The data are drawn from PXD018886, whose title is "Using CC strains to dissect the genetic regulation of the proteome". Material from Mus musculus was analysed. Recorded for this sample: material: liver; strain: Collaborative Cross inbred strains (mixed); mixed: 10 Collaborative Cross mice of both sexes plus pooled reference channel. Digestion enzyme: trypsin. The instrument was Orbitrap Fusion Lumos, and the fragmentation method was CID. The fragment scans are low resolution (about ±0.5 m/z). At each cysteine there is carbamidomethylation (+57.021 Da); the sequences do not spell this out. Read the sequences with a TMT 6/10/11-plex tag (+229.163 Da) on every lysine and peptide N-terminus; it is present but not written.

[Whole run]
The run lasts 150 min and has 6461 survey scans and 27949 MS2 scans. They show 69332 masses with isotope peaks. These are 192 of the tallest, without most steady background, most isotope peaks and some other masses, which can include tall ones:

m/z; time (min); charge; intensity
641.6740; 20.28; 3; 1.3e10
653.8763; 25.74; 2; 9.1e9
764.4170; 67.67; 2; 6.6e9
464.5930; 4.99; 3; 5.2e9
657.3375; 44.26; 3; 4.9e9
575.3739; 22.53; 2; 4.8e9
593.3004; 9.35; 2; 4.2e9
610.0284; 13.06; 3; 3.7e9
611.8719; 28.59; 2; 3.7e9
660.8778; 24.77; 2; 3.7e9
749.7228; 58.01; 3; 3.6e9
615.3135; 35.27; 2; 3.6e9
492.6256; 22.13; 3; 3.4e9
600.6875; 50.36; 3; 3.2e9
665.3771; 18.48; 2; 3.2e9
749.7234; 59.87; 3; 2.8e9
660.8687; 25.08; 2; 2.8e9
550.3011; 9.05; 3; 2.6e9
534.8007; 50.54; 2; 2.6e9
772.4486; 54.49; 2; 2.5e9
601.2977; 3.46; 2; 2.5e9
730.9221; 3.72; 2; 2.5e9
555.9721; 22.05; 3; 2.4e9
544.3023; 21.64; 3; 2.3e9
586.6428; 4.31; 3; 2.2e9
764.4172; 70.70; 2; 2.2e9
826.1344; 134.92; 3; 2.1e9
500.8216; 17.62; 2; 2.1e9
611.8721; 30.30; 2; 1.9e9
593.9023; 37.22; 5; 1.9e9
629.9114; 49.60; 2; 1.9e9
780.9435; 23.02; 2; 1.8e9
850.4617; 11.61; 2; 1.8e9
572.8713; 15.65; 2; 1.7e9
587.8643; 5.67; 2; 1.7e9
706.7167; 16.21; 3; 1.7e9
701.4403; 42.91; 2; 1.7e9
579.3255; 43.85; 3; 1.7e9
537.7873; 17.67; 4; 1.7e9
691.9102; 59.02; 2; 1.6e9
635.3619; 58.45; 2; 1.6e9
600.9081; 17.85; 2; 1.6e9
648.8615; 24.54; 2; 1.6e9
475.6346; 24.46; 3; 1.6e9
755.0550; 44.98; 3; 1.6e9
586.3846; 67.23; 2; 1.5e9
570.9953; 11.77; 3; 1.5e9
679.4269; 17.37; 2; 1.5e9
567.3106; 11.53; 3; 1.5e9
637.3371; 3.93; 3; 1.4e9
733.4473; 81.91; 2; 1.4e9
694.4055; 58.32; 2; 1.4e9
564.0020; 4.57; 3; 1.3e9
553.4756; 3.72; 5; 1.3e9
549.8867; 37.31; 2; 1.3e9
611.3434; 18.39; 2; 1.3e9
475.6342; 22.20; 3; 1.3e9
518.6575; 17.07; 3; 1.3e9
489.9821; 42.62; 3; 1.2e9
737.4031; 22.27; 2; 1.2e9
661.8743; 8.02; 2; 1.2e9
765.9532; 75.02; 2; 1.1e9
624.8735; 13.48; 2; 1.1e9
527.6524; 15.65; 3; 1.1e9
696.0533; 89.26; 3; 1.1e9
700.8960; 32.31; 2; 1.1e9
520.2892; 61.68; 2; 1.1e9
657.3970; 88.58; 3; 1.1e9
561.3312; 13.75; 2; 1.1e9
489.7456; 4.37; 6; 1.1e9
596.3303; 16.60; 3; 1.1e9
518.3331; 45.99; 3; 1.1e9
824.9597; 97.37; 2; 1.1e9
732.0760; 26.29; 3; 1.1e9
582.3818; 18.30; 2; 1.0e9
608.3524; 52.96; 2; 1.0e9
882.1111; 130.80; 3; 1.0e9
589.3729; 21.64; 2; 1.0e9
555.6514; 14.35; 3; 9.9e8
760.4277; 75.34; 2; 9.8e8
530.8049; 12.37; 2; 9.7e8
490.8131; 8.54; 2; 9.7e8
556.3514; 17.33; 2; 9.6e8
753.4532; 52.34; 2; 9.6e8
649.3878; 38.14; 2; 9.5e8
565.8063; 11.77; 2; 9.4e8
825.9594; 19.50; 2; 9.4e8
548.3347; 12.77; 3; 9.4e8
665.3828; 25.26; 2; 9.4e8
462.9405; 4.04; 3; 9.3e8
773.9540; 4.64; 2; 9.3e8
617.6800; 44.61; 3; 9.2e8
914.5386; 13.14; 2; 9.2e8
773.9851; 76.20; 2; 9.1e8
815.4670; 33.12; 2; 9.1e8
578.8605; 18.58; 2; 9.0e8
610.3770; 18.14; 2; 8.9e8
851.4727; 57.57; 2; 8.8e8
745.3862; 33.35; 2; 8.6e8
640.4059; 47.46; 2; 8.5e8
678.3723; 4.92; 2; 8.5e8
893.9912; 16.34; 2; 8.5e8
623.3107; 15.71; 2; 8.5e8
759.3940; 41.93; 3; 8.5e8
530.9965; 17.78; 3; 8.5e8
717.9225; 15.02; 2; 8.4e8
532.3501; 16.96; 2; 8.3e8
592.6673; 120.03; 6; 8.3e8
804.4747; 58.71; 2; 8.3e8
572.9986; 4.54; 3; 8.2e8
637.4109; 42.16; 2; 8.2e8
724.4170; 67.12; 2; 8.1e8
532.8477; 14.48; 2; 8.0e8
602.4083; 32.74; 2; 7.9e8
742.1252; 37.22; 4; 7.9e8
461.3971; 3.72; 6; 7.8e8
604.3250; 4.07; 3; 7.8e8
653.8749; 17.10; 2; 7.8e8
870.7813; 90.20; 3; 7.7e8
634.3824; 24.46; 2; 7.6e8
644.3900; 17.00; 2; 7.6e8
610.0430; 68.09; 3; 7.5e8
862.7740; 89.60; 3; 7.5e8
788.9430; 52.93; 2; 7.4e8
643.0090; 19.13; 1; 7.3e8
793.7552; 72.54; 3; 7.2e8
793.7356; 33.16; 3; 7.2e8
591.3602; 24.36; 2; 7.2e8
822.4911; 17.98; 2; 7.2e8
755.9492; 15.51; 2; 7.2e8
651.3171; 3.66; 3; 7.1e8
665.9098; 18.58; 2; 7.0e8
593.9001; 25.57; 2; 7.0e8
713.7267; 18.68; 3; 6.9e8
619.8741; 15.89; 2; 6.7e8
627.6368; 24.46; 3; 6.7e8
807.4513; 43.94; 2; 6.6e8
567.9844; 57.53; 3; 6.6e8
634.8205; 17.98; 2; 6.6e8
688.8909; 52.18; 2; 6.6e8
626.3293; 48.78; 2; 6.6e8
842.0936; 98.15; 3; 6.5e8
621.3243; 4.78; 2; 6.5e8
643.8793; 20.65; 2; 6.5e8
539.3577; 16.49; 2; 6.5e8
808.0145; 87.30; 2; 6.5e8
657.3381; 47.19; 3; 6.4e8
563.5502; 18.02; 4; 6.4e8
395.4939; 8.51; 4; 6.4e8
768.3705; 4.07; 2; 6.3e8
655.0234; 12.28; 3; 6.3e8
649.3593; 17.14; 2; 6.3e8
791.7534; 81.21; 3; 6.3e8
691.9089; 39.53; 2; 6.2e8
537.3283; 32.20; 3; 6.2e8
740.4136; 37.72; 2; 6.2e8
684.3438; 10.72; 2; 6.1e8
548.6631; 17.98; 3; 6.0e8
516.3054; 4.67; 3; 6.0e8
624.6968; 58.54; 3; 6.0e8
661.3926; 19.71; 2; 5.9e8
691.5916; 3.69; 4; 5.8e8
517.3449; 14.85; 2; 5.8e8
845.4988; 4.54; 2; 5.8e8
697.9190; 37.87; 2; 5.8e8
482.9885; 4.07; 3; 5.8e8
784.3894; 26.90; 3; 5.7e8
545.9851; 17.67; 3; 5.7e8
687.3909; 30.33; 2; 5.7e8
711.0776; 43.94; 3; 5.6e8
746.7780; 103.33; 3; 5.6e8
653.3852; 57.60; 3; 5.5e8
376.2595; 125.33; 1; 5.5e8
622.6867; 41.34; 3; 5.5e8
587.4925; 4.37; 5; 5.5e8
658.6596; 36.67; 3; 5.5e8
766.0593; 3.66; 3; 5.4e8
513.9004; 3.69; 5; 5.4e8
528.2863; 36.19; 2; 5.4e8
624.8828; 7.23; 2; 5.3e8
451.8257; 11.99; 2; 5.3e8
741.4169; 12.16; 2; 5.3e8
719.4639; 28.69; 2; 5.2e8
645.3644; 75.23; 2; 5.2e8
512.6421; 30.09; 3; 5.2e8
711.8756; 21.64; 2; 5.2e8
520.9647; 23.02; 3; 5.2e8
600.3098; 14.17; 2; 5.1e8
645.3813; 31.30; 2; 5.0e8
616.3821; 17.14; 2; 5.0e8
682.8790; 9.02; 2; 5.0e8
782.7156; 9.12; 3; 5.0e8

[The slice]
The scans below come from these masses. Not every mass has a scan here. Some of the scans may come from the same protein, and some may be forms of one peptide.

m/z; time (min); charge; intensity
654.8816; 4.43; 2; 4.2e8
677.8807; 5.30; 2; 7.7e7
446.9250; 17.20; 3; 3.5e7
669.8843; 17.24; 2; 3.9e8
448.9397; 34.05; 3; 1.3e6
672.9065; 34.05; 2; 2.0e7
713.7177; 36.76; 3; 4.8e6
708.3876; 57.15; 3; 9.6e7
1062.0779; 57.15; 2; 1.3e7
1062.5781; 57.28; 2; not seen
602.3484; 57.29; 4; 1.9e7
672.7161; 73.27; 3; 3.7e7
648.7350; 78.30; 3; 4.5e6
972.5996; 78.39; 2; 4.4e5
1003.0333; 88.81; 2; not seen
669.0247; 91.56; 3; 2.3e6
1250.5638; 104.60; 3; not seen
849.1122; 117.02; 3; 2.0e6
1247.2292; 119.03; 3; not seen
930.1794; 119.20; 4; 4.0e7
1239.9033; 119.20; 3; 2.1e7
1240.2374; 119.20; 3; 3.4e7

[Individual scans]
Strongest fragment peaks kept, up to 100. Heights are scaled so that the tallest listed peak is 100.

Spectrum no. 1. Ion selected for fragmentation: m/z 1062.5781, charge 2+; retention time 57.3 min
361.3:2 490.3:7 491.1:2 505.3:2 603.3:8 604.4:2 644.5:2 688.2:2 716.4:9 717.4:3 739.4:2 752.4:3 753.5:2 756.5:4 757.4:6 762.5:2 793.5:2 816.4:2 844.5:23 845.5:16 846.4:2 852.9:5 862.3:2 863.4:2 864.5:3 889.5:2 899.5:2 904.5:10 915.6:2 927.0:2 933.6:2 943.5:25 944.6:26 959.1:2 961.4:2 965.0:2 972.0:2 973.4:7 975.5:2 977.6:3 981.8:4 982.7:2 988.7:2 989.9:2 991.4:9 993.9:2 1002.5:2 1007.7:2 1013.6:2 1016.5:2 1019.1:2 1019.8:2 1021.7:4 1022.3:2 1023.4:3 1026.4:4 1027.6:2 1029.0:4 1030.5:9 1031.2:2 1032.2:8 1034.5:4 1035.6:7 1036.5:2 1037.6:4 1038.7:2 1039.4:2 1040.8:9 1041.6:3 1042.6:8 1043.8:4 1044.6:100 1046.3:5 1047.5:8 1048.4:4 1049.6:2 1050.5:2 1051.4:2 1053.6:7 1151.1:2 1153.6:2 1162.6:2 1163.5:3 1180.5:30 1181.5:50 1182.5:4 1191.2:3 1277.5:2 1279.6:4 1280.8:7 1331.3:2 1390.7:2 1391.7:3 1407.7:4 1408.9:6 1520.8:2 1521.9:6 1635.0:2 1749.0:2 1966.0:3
Interpretation: MEIIQVPGYTQEEK with an M+1 precursor
Chance of being right: 99%
Also possible: nothing close
Ion assignments: y2 at 505.3 | y5 at 863.4 | y6 at 1026.4 | y8 at 1180.5 | y9 at 1279.6 | y10 at 1407.7 | y11 at 1520.8 | b2 at 490.3 | b3 at 603.3 | b4 at 716.4 | b5 at 844.5 | b6 at 943.5 | y8-17 at 1163.5 | a6 at 915.6 | b3 M+1 at 604.4 | b4 M+1 at 717.4

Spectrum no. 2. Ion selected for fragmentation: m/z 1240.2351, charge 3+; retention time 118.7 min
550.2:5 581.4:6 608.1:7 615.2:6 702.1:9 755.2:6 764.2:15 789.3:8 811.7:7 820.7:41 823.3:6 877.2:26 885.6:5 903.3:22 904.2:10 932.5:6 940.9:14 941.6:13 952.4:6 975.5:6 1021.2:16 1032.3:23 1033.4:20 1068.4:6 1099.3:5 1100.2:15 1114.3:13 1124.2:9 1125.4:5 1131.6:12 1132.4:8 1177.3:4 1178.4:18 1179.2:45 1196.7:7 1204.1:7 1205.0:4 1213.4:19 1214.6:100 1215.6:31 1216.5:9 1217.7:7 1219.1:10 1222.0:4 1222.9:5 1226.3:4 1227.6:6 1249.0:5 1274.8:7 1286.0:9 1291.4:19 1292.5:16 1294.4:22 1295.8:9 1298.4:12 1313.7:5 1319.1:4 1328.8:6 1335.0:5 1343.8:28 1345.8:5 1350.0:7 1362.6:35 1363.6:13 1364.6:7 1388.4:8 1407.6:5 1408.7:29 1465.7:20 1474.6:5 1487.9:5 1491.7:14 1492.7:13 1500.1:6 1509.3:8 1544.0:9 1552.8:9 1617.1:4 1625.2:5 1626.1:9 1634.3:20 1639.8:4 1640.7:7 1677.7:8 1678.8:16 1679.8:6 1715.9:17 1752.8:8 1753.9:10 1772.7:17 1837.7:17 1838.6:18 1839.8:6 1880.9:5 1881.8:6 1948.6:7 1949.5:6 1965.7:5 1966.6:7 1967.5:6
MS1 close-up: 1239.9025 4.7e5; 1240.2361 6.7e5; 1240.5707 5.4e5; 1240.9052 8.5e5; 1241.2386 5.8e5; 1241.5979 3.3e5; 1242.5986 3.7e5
Interpretation: TIHNQEFDPTN[+0.9840]LLQCWEACVENSSYYNR
Chance of being right: 45%
Also possible: TIHNQEFDPTNLLQCWEACVENSSYYNR with an M+1 precursor (15%); TIHNQEFDPTNLLQ[+0.9840]CWEACVENSSYYNR (10%); TIHNQEFDPTNLLQCWEACVEN[+0.9840]SSYYNR (5%); none of these (25%)
Ion assignments under the best match: y4 at 615.2 | y5 at 702.1 | y6 at 789.3 | y7 at 903.3 | y8 at 1032.3 | y9 at 1131.6 | y10 at 1291.4 | y11 at 1362.6 | y12 at 1491.7 | y13 at 1677.7 | y14 at 1837.7 | y15 at 1965.7 | b3 at 581.4 | b5 at 823.3 | b6 at 952.4 | b7^2+ at 550.2 | b11^2+ at 764.2 | b12 at 1640.7 | b12^2+ at 820.7 | b13 at 1753.9 | b13^2+ at 877.2 | b14^2+ at 941.6 | b17^2+ at 1179.2 | b21^2+ at 1408.7 | b22^2+ at 1465.7 | b23^2+ at 1509.3 | b24^2+ at 1552.8 | b25^2+ at 1634.3 | b26^2+ at 1715.9 | b27^2+ at 1772.7 | y12-17 at 1474.6 | b16^2+ or y9-17 at 1114.3 | b8 or b18^2+ at 1214.6 | b19^2+ or b9-17 at 1294.4 | y7 M+1 at 904.2 | y9 M+1 at 1132.4 | y10 M+1 at 1292.5 | y11 M+1 at 1363.6 | y12 M+1 at 1492.7 | y14 M+1 at 1838.6 | y15 M+1 at 1966.6

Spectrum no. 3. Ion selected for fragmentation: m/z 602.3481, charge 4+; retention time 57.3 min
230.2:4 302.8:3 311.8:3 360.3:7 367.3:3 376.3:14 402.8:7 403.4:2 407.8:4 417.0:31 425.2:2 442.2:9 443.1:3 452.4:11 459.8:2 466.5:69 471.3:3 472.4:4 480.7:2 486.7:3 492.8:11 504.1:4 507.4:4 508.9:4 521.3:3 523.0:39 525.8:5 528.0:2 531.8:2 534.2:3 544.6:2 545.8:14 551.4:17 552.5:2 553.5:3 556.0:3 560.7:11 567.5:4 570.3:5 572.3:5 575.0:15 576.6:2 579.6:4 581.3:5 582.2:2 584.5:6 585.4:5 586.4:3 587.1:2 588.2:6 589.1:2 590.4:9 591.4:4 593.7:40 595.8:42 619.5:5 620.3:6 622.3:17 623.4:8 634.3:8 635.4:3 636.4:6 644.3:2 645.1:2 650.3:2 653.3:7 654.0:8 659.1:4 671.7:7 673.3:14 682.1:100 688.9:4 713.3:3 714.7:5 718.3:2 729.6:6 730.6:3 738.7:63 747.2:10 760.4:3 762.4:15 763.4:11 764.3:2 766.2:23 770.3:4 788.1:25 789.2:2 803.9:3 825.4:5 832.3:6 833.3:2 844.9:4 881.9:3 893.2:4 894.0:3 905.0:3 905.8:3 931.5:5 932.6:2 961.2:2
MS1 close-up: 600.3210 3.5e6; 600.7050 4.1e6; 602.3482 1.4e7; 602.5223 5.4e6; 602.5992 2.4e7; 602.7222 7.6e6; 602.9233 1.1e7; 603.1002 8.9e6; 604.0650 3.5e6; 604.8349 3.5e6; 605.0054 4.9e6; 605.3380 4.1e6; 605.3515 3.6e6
Interpretation: HPSAPLVIGNTYLGLHMK
Chance of being right: 99%
Also possible: nothing close
Ion assignments: y1 at 376.3 | y2 at 507.4 | y7^2+ at 545.8 | y10^2+ at 682.1 | y11^2+ at 738.7 | y11^3+ at 492.8 | y14^3+ at 595.8 | b1 at 367.3 | b4 at 622.3 | b6^2+ at 417.0 | b7 at 931.5 | b7^2+ at 466.5 | b8^2+ at 523.0 | b3 or b9^2+ at 551.4 | y12^2+ or b13-18^2+ at 788.1 | b4 M+1 at 623.4 | b7 M+1 at 932.6

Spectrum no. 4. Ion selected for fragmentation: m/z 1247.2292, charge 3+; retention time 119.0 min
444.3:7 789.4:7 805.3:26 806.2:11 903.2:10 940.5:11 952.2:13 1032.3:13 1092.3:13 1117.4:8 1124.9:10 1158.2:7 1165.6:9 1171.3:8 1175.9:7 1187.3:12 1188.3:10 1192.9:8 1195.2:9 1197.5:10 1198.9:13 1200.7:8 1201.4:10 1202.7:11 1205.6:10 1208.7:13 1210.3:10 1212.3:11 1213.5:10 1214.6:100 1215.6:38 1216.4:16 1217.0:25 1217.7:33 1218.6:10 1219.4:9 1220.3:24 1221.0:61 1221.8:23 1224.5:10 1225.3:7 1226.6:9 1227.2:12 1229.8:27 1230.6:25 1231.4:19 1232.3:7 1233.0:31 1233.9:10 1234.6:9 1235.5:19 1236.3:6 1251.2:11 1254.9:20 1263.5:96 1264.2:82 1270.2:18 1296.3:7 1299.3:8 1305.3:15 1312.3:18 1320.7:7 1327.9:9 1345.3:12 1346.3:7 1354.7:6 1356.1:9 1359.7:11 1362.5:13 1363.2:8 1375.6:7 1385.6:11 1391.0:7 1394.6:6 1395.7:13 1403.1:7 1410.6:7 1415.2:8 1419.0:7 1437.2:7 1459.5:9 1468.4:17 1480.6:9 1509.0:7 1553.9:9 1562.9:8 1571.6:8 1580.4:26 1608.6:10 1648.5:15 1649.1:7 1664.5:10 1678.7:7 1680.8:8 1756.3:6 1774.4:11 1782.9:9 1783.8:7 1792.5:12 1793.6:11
Interpretation: TIHNQEFDPTNLLQCWEACVENSSYYNR, carrying a sodium ion in place of a proton (+21.982 Da) at an undetermined site
Chance of being right: 90%
Also possible: nothing close
Ion assignments: y6 at 789.4 | y11 at 1362.5 | y22^2+ at 1394.6 | y23^2+ at 1459.5 | y25^2+ at 1580.4 | y26^2+ at 1649.1 | b2 at 444.3 | b14^2+ at 952.2 | b16^2+ at 1124.9 | b19^2+ at 1305.3 | b20^2+ at 1354.7 | b21^2+ at 1419.0 | b19-18^2+ at 1296.3 | b27-18^2+ at 1774.4 | b15^2+ or y8 at 1032.3

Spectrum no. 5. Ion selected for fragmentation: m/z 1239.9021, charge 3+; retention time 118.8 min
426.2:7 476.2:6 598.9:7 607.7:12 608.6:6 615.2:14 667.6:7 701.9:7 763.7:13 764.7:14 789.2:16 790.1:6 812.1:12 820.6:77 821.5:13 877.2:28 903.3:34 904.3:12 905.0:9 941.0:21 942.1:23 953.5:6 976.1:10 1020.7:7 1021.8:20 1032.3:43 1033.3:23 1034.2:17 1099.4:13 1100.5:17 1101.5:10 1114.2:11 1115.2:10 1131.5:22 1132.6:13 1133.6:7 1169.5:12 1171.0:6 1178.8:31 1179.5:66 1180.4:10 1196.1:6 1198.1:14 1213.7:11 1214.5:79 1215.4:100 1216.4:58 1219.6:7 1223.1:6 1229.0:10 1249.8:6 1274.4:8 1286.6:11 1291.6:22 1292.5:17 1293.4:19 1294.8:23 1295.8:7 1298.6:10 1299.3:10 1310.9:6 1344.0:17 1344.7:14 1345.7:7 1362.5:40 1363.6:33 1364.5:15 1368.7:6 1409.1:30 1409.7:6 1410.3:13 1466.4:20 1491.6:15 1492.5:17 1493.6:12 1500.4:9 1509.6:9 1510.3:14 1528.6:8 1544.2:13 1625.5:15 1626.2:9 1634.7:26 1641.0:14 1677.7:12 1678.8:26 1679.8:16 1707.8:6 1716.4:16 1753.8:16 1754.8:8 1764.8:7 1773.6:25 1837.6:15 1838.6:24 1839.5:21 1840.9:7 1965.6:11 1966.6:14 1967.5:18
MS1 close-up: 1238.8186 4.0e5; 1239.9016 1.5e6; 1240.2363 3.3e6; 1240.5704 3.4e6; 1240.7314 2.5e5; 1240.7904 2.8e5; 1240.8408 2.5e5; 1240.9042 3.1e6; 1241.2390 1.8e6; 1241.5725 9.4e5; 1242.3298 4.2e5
Compared with scan 4, the neutral mass is about 21.98 Da lighter. Shared peaks include that scan's y6 and y11. Moved by the same mass, divided by the ion's charge: scan 4's b14^2+ to 941.0, b16^2+ to 1114.2, b20^2+ to 1344.0.
Interpretation: TIHNQEFDPTNLLQCWEACVENSSYYNR
Chance of being right: 99%
Also possible: nothing close
Ion assignments: y4 at 615.2 | y6 at 789.2 | y7 at 903.3 | y8 at 1032.3 | y9 at 1131.5 | y10 at 1291.6 | y11 at 1362.5 | y12 at 1491.6 | y13 at 1677.7 | y14 at 1837.6 | y15 at 1965.6 | b7 at 1099.4 | b8 at 1214.5 | b8^2+ at 607.7 | b12^2+ at 820.6 | b13^2+ at 877.2 | b14^2+ at 941.0 | b16^2+ at 1114.2 | b17^2+ at 1178.8 | b20^2+ at 1344.0 | b2-18 at 426.2 | b17-18^2+ at 1169.5 | y6 M+1 at 790.1 | y7 M+1 at 904.3 | y8 M+1 at 1033.3 | y9 M+1 at 1132.6 | y10 M+1 at 1292.5 | y11 M+1 at 1363.6 | y12 M+1 at 1492.5 | y15 M+1 at 1966.6

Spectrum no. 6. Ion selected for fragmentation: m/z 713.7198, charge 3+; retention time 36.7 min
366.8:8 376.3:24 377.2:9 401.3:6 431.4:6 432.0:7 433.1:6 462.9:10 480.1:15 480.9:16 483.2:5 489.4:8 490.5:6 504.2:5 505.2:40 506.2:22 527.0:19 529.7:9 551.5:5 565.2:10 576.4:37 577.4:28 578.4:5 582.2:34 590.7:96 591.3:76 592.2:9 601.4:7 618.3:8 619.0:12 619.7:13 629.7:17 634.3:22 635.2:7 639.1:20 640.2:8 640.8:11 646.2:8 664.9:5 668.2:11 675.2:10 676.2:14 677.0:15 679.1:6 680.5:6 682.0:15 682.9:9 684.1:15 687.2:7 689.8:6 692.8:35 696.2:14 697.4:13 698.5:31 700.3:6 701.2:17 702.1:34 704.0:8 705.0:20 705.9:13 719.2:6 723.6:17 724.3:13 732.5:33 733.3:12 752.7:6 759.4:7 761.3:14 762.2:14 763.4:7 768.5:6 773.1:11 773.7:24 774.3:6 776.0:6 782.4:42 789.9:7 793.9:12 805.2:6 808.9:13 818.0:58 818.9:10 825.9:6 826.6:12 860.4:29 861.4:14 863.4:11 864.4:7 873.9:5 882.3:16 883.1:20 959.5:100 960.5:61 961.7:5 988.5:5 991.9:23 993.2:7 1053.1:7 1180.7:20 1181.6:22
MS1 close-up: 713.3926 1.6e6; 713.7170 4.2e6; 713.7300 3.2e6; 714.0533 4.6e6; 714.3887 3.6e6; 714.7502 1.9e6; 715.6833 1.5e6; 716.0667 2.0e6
Interpretation: M[+15.9949]EIIQVPGYTQEEK
Chance of being right: 99%
Also possible: nothing close
Ion assignments: y1 at 376.3 | y2 at 505.2 | y3 at 634.3 | y5 at 863.4 | y8 at 1180.7 | y8^2+ at 590.7 | y9^2+ at 640.8 | b4 at 732.5 | b5 at 860.4 | b6 at 959.5 | b9^2+ at 639.1 | b3-18 at 601.4 | a3 at 591.3 | b13^2+ or y13^2+ at 882.3 | y3 M+1 at 635.2 | b4 M+1 at 733.3 | b5 M+1 at 861.4 | y5 M+1 at 864.4 | b6 M+1 at 960.5

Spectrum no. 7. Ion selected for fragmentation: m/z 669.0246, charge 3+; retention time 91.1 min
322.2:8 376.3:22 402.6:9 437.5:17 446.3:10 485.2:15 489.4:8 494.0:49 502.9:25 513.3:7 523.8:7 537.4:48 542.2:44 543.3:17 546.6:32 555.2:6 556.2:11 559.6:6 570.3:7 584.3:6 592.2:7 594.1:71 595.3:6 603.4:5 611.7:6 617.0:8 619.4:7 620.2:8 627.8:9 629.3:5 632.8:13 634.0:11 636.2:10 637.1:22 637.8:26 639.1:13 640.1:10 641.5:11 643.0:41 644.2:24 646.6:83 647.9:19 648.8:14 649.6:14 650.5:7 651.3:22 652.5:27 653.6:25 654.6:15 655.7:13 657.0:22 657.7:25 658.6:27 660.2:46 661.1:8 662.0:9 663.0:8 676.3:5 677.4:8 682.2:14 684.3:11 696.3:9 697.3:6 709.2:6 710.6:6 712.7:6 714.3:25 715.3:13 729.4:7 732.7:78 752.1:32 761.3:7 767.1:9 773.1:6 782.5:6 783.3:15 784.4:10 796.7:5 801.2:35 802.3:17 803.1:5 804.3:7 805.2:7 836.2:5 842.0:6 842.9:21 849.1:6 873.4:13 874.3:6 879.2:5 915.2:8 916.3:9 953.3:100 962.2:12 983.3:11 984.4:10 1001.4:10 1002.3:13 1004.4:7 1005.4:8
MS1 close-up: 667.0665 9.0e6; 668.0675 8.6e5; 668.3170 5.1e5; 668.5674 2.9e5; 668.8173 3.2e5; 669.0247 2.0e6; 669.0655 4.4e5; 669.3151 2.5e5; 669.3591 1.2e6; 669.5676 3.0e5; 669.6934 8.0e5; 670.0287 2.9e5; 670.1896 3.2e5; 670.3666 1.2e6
Interpretation: EAFVQSISLSATGYFR
Chance of being right: 99%
Also possible: nothing close
Ion assignments: y2 at 322.2 | y3 at 485.2 | y4 at 542.2 | y5 at 643.0 | y6 at 714.3 | y7 at 801.2 | y9 at 1001.4 | b4 at 676.3 | b5 at 804.3 | b7 at 1004.4 | b8^2+ at 546.6 | b10^2+ at 646.6 | b12^2+ at 732.7 | y6-18 at 696.3 | b6-18 at 873.4 | b8-18^2+ at 537.4 | b13-18^2+ at 752.1 | y4 M+1 at 543.3 | y6 M+1 at 715.3 | y7 M+1 at 802.3

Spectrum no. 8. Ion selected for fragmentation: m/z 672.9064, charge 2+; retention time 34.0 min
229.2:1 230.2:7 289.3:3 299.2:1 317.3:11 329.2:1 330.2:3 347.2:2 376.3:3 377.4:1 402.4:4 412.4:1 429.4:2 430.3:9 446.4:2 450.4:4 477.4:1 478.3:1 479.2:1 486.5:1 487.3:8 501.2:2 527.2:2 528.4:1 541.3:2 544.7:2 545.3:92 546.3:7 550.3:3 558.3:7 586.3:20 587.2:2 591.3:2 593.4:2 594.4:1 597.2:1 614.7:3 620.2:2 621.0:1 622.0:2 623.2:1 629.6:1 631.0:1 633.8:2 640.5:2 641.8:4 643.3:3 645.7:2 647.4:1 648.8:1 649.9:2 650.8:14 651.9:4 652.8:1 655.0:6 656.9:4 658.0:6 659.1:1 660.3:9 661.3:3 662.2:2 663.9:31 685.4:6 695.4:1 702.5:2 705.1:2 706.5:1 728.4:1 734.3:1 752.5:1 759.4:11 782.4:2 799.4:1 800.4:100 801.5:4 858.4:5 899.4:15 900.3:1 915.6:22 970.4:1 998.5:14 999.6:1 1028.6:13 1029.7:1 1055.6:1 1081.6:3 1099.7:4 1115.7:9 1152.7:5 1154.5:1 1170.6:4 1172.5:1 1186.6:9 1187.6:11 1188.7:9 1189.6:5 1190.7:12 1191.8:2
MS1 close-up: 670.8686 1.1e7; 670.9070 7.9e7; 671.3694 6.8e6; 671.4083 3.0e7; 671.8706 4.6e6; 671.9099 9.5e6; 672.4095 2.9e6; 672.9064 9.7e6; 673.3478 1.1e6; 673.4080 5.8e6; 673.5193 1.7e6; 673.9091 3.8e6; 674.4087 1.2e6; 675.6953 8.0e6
Interpretation: SLGVVDVVTAR
Chance of being right: 99%
Also possible: nothing close
Ion assignments: y4 at 446.4 | y5 at 545.3 | y6 at 660.3 | y7 at 759.4 | y8 at 858.4 | y9 at 915.6 | y10 at 1028.6 | b1 at 317.3 | b2 at 430.3 | b3 at 487.3 | b4 at 586.3 | b5 at 685.4 | b6 at 800.4 | b7 at 899.4 | b8 at 998.5 | b9 at 1099.7 | b10 at 1170.6 | y3-17 at 330.2 | y5-18 at 527.2 | y6-17 at 643.3 | b6-18 at 782.4 | b9-18 at 1081.6 | b10-18 at 1152.7 | a1 at 289.3 | a2 at 402.4 | a4 at 558.3 | precursor-18^2+ at 663.9 | y5 M+1 at 546.3 | b4 M+1 at 587.2 | y6 M+1 at 661.3 | b6 M+1 at 801.5 | b7 M+1 at 900.3 | b8 M+1 at 999.6 | y10 M+1 at 1029.7

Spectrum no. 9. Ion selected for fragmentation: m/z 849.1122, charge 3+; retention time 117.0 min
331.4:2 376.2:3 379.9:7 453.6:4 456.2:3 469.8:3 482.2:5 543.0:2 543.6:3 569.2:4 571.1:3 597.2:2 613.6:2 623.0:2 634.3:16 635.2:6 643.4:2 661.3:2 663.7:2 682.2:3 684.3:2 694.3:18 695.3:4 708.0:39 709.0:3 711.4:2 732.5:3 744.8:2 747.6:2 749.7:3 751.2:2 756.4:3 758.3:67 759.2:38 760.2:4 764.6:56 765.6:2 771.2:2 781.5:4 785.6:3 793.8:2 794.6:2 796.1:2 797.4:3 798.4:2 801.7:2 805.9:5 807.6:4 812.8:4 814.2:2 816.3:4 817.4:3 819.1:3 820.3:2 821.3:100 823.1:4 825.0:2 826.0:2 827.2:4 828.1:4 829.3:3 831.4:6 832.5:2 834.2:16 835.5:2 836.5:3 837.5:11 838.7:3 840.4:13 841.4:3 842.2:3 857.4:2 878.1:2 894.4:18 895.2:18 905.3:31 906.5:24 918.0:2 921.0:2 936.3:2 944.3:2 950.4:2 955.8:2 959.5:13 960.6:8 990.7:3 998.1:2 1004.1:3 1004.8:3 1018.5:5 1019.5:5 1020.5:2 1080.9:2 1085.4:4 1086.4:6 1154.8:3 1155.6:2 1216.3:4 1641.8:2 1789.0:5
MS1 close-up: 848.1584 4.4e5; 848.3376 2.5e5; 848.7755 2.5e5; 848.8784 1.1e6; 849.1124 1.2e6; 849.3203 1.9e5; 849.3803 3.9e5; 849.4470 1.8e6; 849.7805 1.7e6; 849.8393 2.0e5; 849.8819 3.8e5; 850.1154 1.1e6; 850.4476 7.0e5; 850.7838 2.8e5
Interpretation: EFQPLDPTQELIFPPELM[+15.9949]R
Chance of being right: 90%
Also possible: nothing close
Ion assignments: y5 at 661.3 | y6 at 758.3 | y7 at 905.3 | y8 at 1018.5 | y13^2+ at 793.8 | b3 at 634.3 | b6 at 959.5 | b10^2+ at 708.0 | b11^2+ at 764.6 | b12^2+ at 821.3 | b13^2+ at 894.4 | b3 M+1 at 635.2 | y6 M+1 at 759.2 | b6 M+1 at 960.6

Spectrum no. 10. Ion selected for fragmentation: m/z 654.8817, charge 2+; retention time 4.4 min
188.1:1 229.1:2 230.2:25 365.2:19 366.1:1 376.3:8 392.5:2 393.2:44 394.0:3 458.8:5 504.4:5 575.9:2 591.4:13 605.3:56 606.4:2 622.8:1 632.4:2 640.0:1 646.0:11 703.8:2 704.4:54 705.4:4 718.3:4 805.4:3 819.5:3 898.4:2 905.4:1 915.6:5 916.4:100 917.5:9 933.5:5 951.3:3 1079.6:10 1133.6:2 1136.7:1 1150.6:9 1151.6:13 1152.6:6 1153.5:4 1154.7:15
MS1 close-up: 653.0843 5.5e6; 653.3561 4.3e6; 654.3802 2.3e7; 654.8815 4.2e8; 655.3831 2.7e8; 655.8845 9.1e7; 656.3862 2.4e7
Interpretation: YPDISQK
Chance of being right: 99%
Also possible: nothing close
Ion assignments: y1 at 376.3 | y2 at 504.4 | y3 at 591.4 | y4 at 704.4 | y5 at 819.5 | y6 at 916.4 | y6^2+ at 458.8 | b1 at 393.2 | b3 at 605.3 | b4 at 718.3 | b5 at 805.4 | b6 at 933.5 | a1 at 365.2 | precursor-18^2+ at 646.0 | b3 M+1 at 606.4 | y4 M+1 at 705.4 | y6 M+1 at 917.5

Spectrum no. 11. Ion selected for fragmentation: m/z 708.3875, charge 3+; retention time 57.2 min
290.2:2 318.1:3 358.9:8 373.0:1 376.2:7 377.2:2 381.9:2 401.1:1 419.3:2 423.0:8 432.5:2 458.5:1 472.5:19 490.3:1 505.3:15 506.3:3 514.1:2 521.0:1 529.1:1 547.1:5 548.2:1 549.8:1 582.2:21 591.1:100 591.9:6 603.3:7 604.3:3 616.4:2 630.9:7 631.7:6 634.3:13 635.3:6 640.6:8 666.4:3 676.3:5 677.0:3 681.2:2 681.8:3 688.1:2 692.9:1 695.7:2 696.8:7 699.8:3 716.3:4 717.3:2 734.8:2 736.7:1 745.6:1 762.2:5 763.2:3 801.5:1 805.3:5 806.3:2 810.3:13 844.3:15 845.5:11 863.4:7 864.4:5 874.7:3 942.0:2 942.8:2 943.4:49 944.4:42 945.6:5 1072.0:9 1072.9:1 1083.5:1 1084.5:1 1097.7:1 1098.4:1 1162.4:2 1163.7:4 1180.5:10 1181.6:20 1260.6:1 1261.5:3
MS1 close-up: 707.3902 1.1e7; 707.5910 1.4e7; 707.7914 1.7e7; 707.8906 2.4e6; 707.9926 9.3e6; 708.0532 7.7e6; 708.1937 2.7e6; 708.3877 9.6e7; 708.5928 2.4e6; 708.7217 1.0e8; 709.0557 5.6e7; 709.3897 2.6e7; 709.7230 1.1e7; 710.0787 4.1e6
Against scan 6, this peptide measures about 16.00 Da lighter. The peaks in common include that scan's y1, y2, y3, y5, y8, y8^2+ and y9^2+. Shifted by that mass, divided by the ion's charge: scan 6's b4 to 716.3, b5 to 844.3, b6 to 943.4, b9^2+ to 630.9.
Interpretation: MEIIQVPGYTQEEK
Chance of being right: 99%
Also possible: nothing close
Ion assignments: y1 at 376.2 | y2 at 505.3 | y3 at 634.3 | y4 at 762.2 | y5 at 863.4 | y7 at 1083.5 | y8 at 1180.5 | y8^2+ at 591.1 | y9^2+ at 640.6 | b3 at 603.3 | b4 at 716.3 | b5 at 844.3 | b6 at 943.4 | b6^2+ at 472.5 | b9 at 1260.6 | b9^2+ at 630.9 | b12^2+ at 810.3 | y8-17^2+ or y8-18^2+ at 582.2 | y1 M+1 at 377.2 | y2 M+1 at 506.3 | b3 M+1 at 604.3 | y3 M+1 at 635.3 | b4 M+1 at 717.3 | y4 M+1 at 763.2 | y5 M+1 at 864.4

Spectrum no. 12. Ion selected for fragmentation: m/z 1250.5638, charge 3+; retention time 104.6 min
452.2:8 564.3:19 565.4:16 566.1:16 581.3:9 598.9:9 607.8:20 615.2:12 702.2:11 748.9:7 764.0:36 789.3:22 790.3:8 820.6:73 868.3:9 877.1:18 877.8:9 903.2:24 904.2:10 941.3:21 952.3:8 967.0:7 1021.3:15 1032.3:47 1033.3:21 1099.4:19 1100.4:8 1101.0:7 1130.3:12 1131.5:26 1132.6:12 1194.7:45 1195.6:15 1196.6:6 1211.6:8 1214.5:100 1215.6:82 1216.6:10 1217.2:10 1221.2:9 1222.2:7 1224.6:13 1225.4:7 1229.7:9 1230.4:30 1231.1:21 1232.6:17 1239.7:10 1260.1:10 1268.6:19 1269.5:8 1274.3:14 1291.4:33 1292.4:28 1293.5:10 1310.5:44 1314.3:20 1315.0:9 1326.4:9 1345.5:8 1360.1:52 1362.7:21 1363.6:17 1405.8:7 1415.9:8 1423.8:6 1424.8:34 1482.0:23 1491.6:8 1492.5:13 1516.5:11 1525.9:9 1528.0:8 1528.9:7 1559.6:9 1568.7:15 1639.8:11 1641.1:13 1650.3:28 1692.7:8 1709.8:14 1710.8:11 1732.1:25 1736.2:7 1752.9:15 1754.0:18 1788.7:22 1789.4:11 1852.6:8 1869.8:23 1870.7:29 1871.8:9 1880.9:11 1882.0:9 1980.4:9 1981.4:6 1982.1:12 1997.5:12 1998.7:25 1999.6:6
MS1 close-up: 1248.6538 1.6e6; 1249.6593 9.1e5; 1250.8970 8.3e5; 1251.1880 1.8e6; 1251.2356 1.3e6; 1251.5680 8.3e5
Against scan 5, this peptide measures about 31.99 Da heavier. The peaks in common include scan 5's b13^2+, y4, y6, y7, y8, y9, y10 and y12. Moved by the same mass, divided by the ion's charge: that scan's b16^2+ to 1130.3, b17^2+ to 1194.7, y14 to 1869.8.
Interpretation: TIHNQEFDPTNLLQCW[+31.9898]EACVENSSYYNR
Chance of being right: 90%
Also possible: nothing close
Ion assignments: y3 at 452.2 | y4 at 615.2 | y5 at 702.2 | y6 at 789.3 | y7 at 903.2 | y8 at 1032.3 | y9 at 1131.5 | y10 at 1291.4 | y12 at 1491.6 | y14 at 1869.8 | y20^2+ at 1268.6 | y24^2+ at 1528.0 | b3 at 581.3 | b6 at 952.3 | b7 at 1099.4 | b8 at 1214.5 | b8^2+ at 607.8 | b11^2+ at 764.0 | b12 at 1639.8 | b12^2+ at 820.6 | b13 at 1752.9 | b13^2+ at 877.1 | b14 at 1880.9 | b15^2+ at 1021.3 | b16^2+ at 1130.3 | b17^2+ at 1194.7 | b19^2+ at 1310.5 | b27^2+ at 1788.7 | y14-17 at 1852.6 | b18-18^2+ at 1221.2 | y6 M+1 at 790.3 | y7 M+1 at 904.2 | y8 M+1 at 1033.3 | b7 M+1 at 1100.4 | y9 M+1 at 1132.6 | b8 M+1 at 1215.6 | y10 M+1 at 1292.4 | b13 M+1 at 1754.0 | y14 M+1 at 1870.7 | b14 M+1 at 1882.0

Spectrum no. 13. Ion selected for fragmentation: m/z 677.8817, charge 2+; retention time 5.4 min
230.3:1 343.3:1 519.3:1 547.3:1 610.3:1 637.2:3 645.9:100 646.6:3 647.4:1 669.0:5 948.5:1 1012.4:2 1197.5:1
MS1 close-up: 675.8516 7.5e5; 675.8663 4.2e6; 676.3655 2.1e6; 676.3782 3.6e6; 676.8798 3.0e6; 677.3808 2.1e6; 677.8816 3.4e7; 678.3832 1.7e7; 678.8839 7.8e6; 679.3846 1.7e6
Interpretation: IGFM[+15.9949]NNGK
Chance of being right: 90%
Also possible: nothing close
Ion assignments: y7 at 1012.4 | b1 at 343.3 | a3 at 519.3 | precursor-18^2+ at 669.0

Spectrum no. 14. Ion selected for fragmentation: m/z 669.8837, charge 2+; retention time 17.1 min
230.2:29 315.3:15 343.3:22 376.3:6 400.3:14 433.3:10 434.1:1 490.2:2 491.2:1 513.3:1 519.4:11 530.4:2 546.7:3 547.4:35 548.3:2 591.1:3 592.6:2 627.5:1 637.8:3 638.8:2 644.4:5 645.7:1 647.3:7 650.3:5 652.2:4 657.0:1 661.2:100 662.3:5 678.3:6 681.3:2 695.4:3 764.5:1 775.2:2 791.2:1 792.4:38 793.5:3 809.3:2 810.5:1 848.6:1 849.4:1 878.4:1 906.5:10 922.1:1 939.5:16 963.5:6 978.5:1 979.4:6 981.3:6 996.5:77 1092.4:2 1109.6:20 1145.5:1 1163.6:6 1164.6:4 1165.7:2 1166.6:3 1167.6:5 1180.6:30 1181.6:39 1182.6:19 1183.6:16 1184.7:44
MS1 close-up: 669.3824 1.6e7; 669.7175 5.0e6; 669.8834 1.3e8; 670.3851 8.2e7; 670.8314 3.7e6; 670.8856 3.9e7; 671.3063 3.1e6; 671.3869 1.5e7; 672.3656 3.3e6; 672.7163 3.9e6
Interpretation: IGFMNNGK
Chance of being right: 99%
Also possible: nothing close
Ion assignments: y1 at 376.3 | y2 at 433.3 | y5 at 792.4 | y6 at 939.5 | y7 at 996.5 | b1 at 343.3 | b2 at 400.3 | b4 at 678.3 | b6 at 906.5 | b7 at 963.5 | y4-17 at 644.4 | y7-17 at 979.4 | a1 at 315.3 | a3 at 519.4 | a4 at 650.3 | y3 or b3 at 547.4 | y2 M+1 at 434.1 | y5 M+1 at 793.5

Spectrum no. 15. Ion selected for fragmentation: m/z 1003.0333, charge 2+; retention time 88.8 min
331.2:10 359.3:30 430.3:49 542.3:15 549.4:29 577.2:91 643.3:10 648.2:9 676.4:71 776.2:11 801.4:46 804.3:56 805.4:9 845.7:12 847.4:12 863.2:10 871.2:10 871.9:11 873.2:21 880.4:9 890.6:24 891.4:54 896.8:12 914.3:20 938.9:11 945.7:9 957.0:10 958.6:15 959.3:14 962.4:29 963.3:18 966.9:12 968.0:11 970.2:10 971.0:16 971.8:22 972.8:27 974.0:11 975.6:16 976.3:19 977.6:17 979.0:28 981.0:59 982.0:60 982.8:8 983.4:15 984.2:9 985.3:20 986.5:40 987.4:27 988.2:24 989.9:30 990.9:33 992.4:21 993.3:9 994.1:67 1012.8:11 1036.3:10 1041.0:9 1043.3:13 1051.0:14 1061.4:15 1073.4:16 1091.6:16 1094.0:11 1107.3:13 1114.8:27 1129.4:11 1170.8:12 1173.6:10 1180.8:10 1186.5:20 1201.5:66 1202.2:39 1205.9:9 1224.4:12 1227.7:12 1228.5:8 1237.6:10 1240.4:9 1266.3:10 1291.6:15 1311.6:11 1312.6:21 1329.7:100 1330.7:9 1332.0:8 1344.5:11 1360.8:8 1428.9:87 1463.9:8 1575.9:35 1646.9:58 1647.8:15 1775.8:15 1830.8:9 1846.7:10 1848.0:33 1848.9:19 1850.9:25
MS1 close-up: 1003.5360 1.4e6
Same neutral mass as scan 7, at another charge, but 2 min earlier. Recurring here: scan 7's b4, b5, y4, y5 and y7.
Interpretation: EAFVQSISLSATGYFR
Chance of being right: 99%
Also possible: nothing close
Ion assignments: y4 at 542.3 | y5 at 643.3 | y7 at 801.4 | y8 at 914.3 | y10 at 1114.8 | y11 at 1201.5 | y12 at 1329.7 | y13 at 1428.9 | y14 at 1575.9 | y15 at 1646.9 | b1 at 359.3 | b2 at 430.3 | b3 at 577.2 | b4 at 676.4 | b5 at 804.3 | b6 at 891.4 | b8 at 1091.6 | b10 at 1291.6 | b12 at 1463.9 | b15 at 1830.8 | b7-18 at 986.5 | a1 at 331.2 | a3 at 549.4 | precursor-18^2+ at 994.1 | b5 M+1 at 805.4 | y12 M+1 at 1330.7 | y15 M+1 at 1647.8

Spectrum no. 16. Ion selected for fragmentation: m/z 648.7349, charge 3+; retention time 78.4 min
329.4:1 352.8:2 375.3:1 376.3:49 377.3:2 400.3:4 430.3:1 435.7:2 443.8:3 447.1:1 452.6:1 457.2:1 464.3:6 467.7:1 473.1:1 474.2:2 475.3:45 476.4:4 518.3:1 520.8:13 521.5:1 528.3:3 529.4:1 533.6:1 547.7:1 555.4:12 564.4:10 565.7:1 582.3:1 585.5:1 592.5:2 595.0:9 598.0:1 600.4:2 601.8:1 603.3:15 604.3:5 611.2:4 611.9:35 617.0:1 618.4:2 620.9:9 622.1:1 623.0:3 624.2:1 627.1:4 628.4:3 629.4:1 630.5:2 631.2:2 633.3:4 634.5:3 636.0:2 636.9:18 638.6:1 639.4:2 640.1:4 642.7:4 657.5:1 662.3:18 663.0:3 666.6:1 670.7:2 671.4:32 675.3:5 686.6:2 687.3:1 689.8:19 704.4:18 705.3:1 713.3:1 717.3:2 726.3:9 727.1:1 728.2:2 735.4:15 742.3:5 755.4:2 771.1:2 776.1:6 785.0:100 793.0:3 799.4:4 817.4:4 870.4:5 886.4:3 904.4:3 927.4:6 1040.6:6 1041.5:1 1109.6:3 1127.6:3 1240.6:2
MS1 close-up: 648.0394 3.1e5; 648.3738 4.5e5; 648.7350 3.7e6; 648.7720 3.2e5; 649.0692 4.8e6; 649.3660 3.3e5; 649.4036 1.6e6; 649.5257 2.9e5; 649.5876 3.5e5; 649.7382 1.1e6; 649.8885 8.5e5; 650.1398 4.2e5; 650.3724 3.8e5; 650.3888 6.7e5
Interpretation: QGLTLGAGLSLTQVK
Chance of being right: 99%
Also possible: nothing close
Ion assignments: y1 at 376.3 | y2 at 475.3 | y3 at 603.3 | y4 at 704.4 | y5 at 817.4 | y6 at 904.4 | b3 at 528.3 | b5 at 742.3 | b7 at 870.4 | b7^2+ at 435.7 | b8 at 927.4 | b8^2+ at 464.3 | b9 at 1040.6 | b9^2+ at 520.8 | b10 at 1127.6 | b11 at 1240.6 | b11^2+ at 620.9 | b12^2+ at 671.4 | b13^2+ at 735.4 | b14^2+ at 785.0 | y6-18 at 886.4 | b10-18 at 1109.6 | b10-18^2+ at 555.4 | b11-18^2+ at 611.9 | b12-18^2+ at 662.3 | b13-18^2+ at 726.3 | b10^2+ or y9-18^2+ at 564.4 | y1 M+1 at 377.3 | y2 M+1 at 476.4 | b3 M+1 at 529.4 | y3 M+1 at 604.3 | y4 M+1 at 705.3 | b9 M+1 at 1041.5

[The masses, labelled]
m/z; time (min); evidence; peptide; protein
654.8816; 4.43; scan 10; YPDISQK; Aox3
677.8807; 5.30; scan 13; IGFM[+15.9949]NNGK; Aox3
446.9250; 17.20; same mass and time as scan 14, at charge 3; IGFMNNGK; Aox3
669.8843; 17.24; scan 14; IGFMNNGK; Aox3
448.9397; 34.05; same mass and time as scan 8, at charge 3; SLGVVDVVTAR; Aox3
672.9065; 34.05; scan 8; SLGVVDVVTAR; Aox3
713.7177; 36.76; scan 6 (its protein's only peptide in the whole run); M[+15.9949]EIIQVPGYTQEEK; Lonp2 (rests on one peptide)
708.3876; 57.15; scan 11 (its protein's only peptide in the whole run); MEIIQVPGYTQEEK; Lonp2 (rests on one peptide)
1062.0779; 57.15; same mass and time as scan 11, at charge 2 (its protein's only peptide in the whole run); MEIIQVPGYTQEEK; Lonp2 (rests on one peptide)
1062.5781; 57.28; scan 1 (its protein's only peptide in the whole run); MEIIQVPGYTQEEK with an M+1 precursor; Lonp2 (rests on one peptide)
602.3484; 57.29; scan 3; HPSAPLVIGNTYLGLHMK; Aox3
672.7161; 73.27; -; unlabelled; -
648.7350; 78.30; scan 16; QGLTLGAGLSLTQVK; Aox3
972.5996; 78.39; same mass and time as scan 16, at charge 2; QGLTLGAGLSLTQVK; Aox3
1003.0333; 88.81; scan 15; EAFVQSISLSATGYFR; Aox3
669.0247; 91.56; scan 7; EAFVQSISLSATGYFR; Aox3
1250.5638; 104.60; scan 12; TIHNQEFDPTNLLQCW[+31.9898]EACVENSSYYNR; Aox3
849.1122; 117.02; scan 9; EFQPLDPTQELIFPPELM[+15.9949]R; Aox3
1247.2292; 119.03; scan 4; TIHNQEFDPTNLLQCWEACVENSSYYNR, carrying a sodium ion in place of a proton (+21.982 Da) at an undetermined site; Aox3
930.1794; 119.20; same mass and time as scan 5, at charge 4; TIHNQEFDPTNLLQCWEACVENSSYYNR; Aox3
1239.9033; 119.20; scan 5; TIHNQEFDPTNLLQCWEACVENSSYYNR; Aox3
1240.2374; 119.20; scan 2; TIHNQEFDPTN[+0.9840]LLQCWEACVENSSYYNR (only a guess); Aox3, if the peptide is right

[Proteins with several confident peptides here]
- Scans 3, 4, 5, 7, 8, 9, 10, 12, 13, 14, 15 and 16: 8 peptides of Aldehyde oxidase 3 (Aox3, G3X982). These scans cover residues 206-224, 259-276, 302-316, 542-548, 635-645, 853-860, 958-985 and 1124-1139 of its 1335 residues. Scan 2 may belong here too.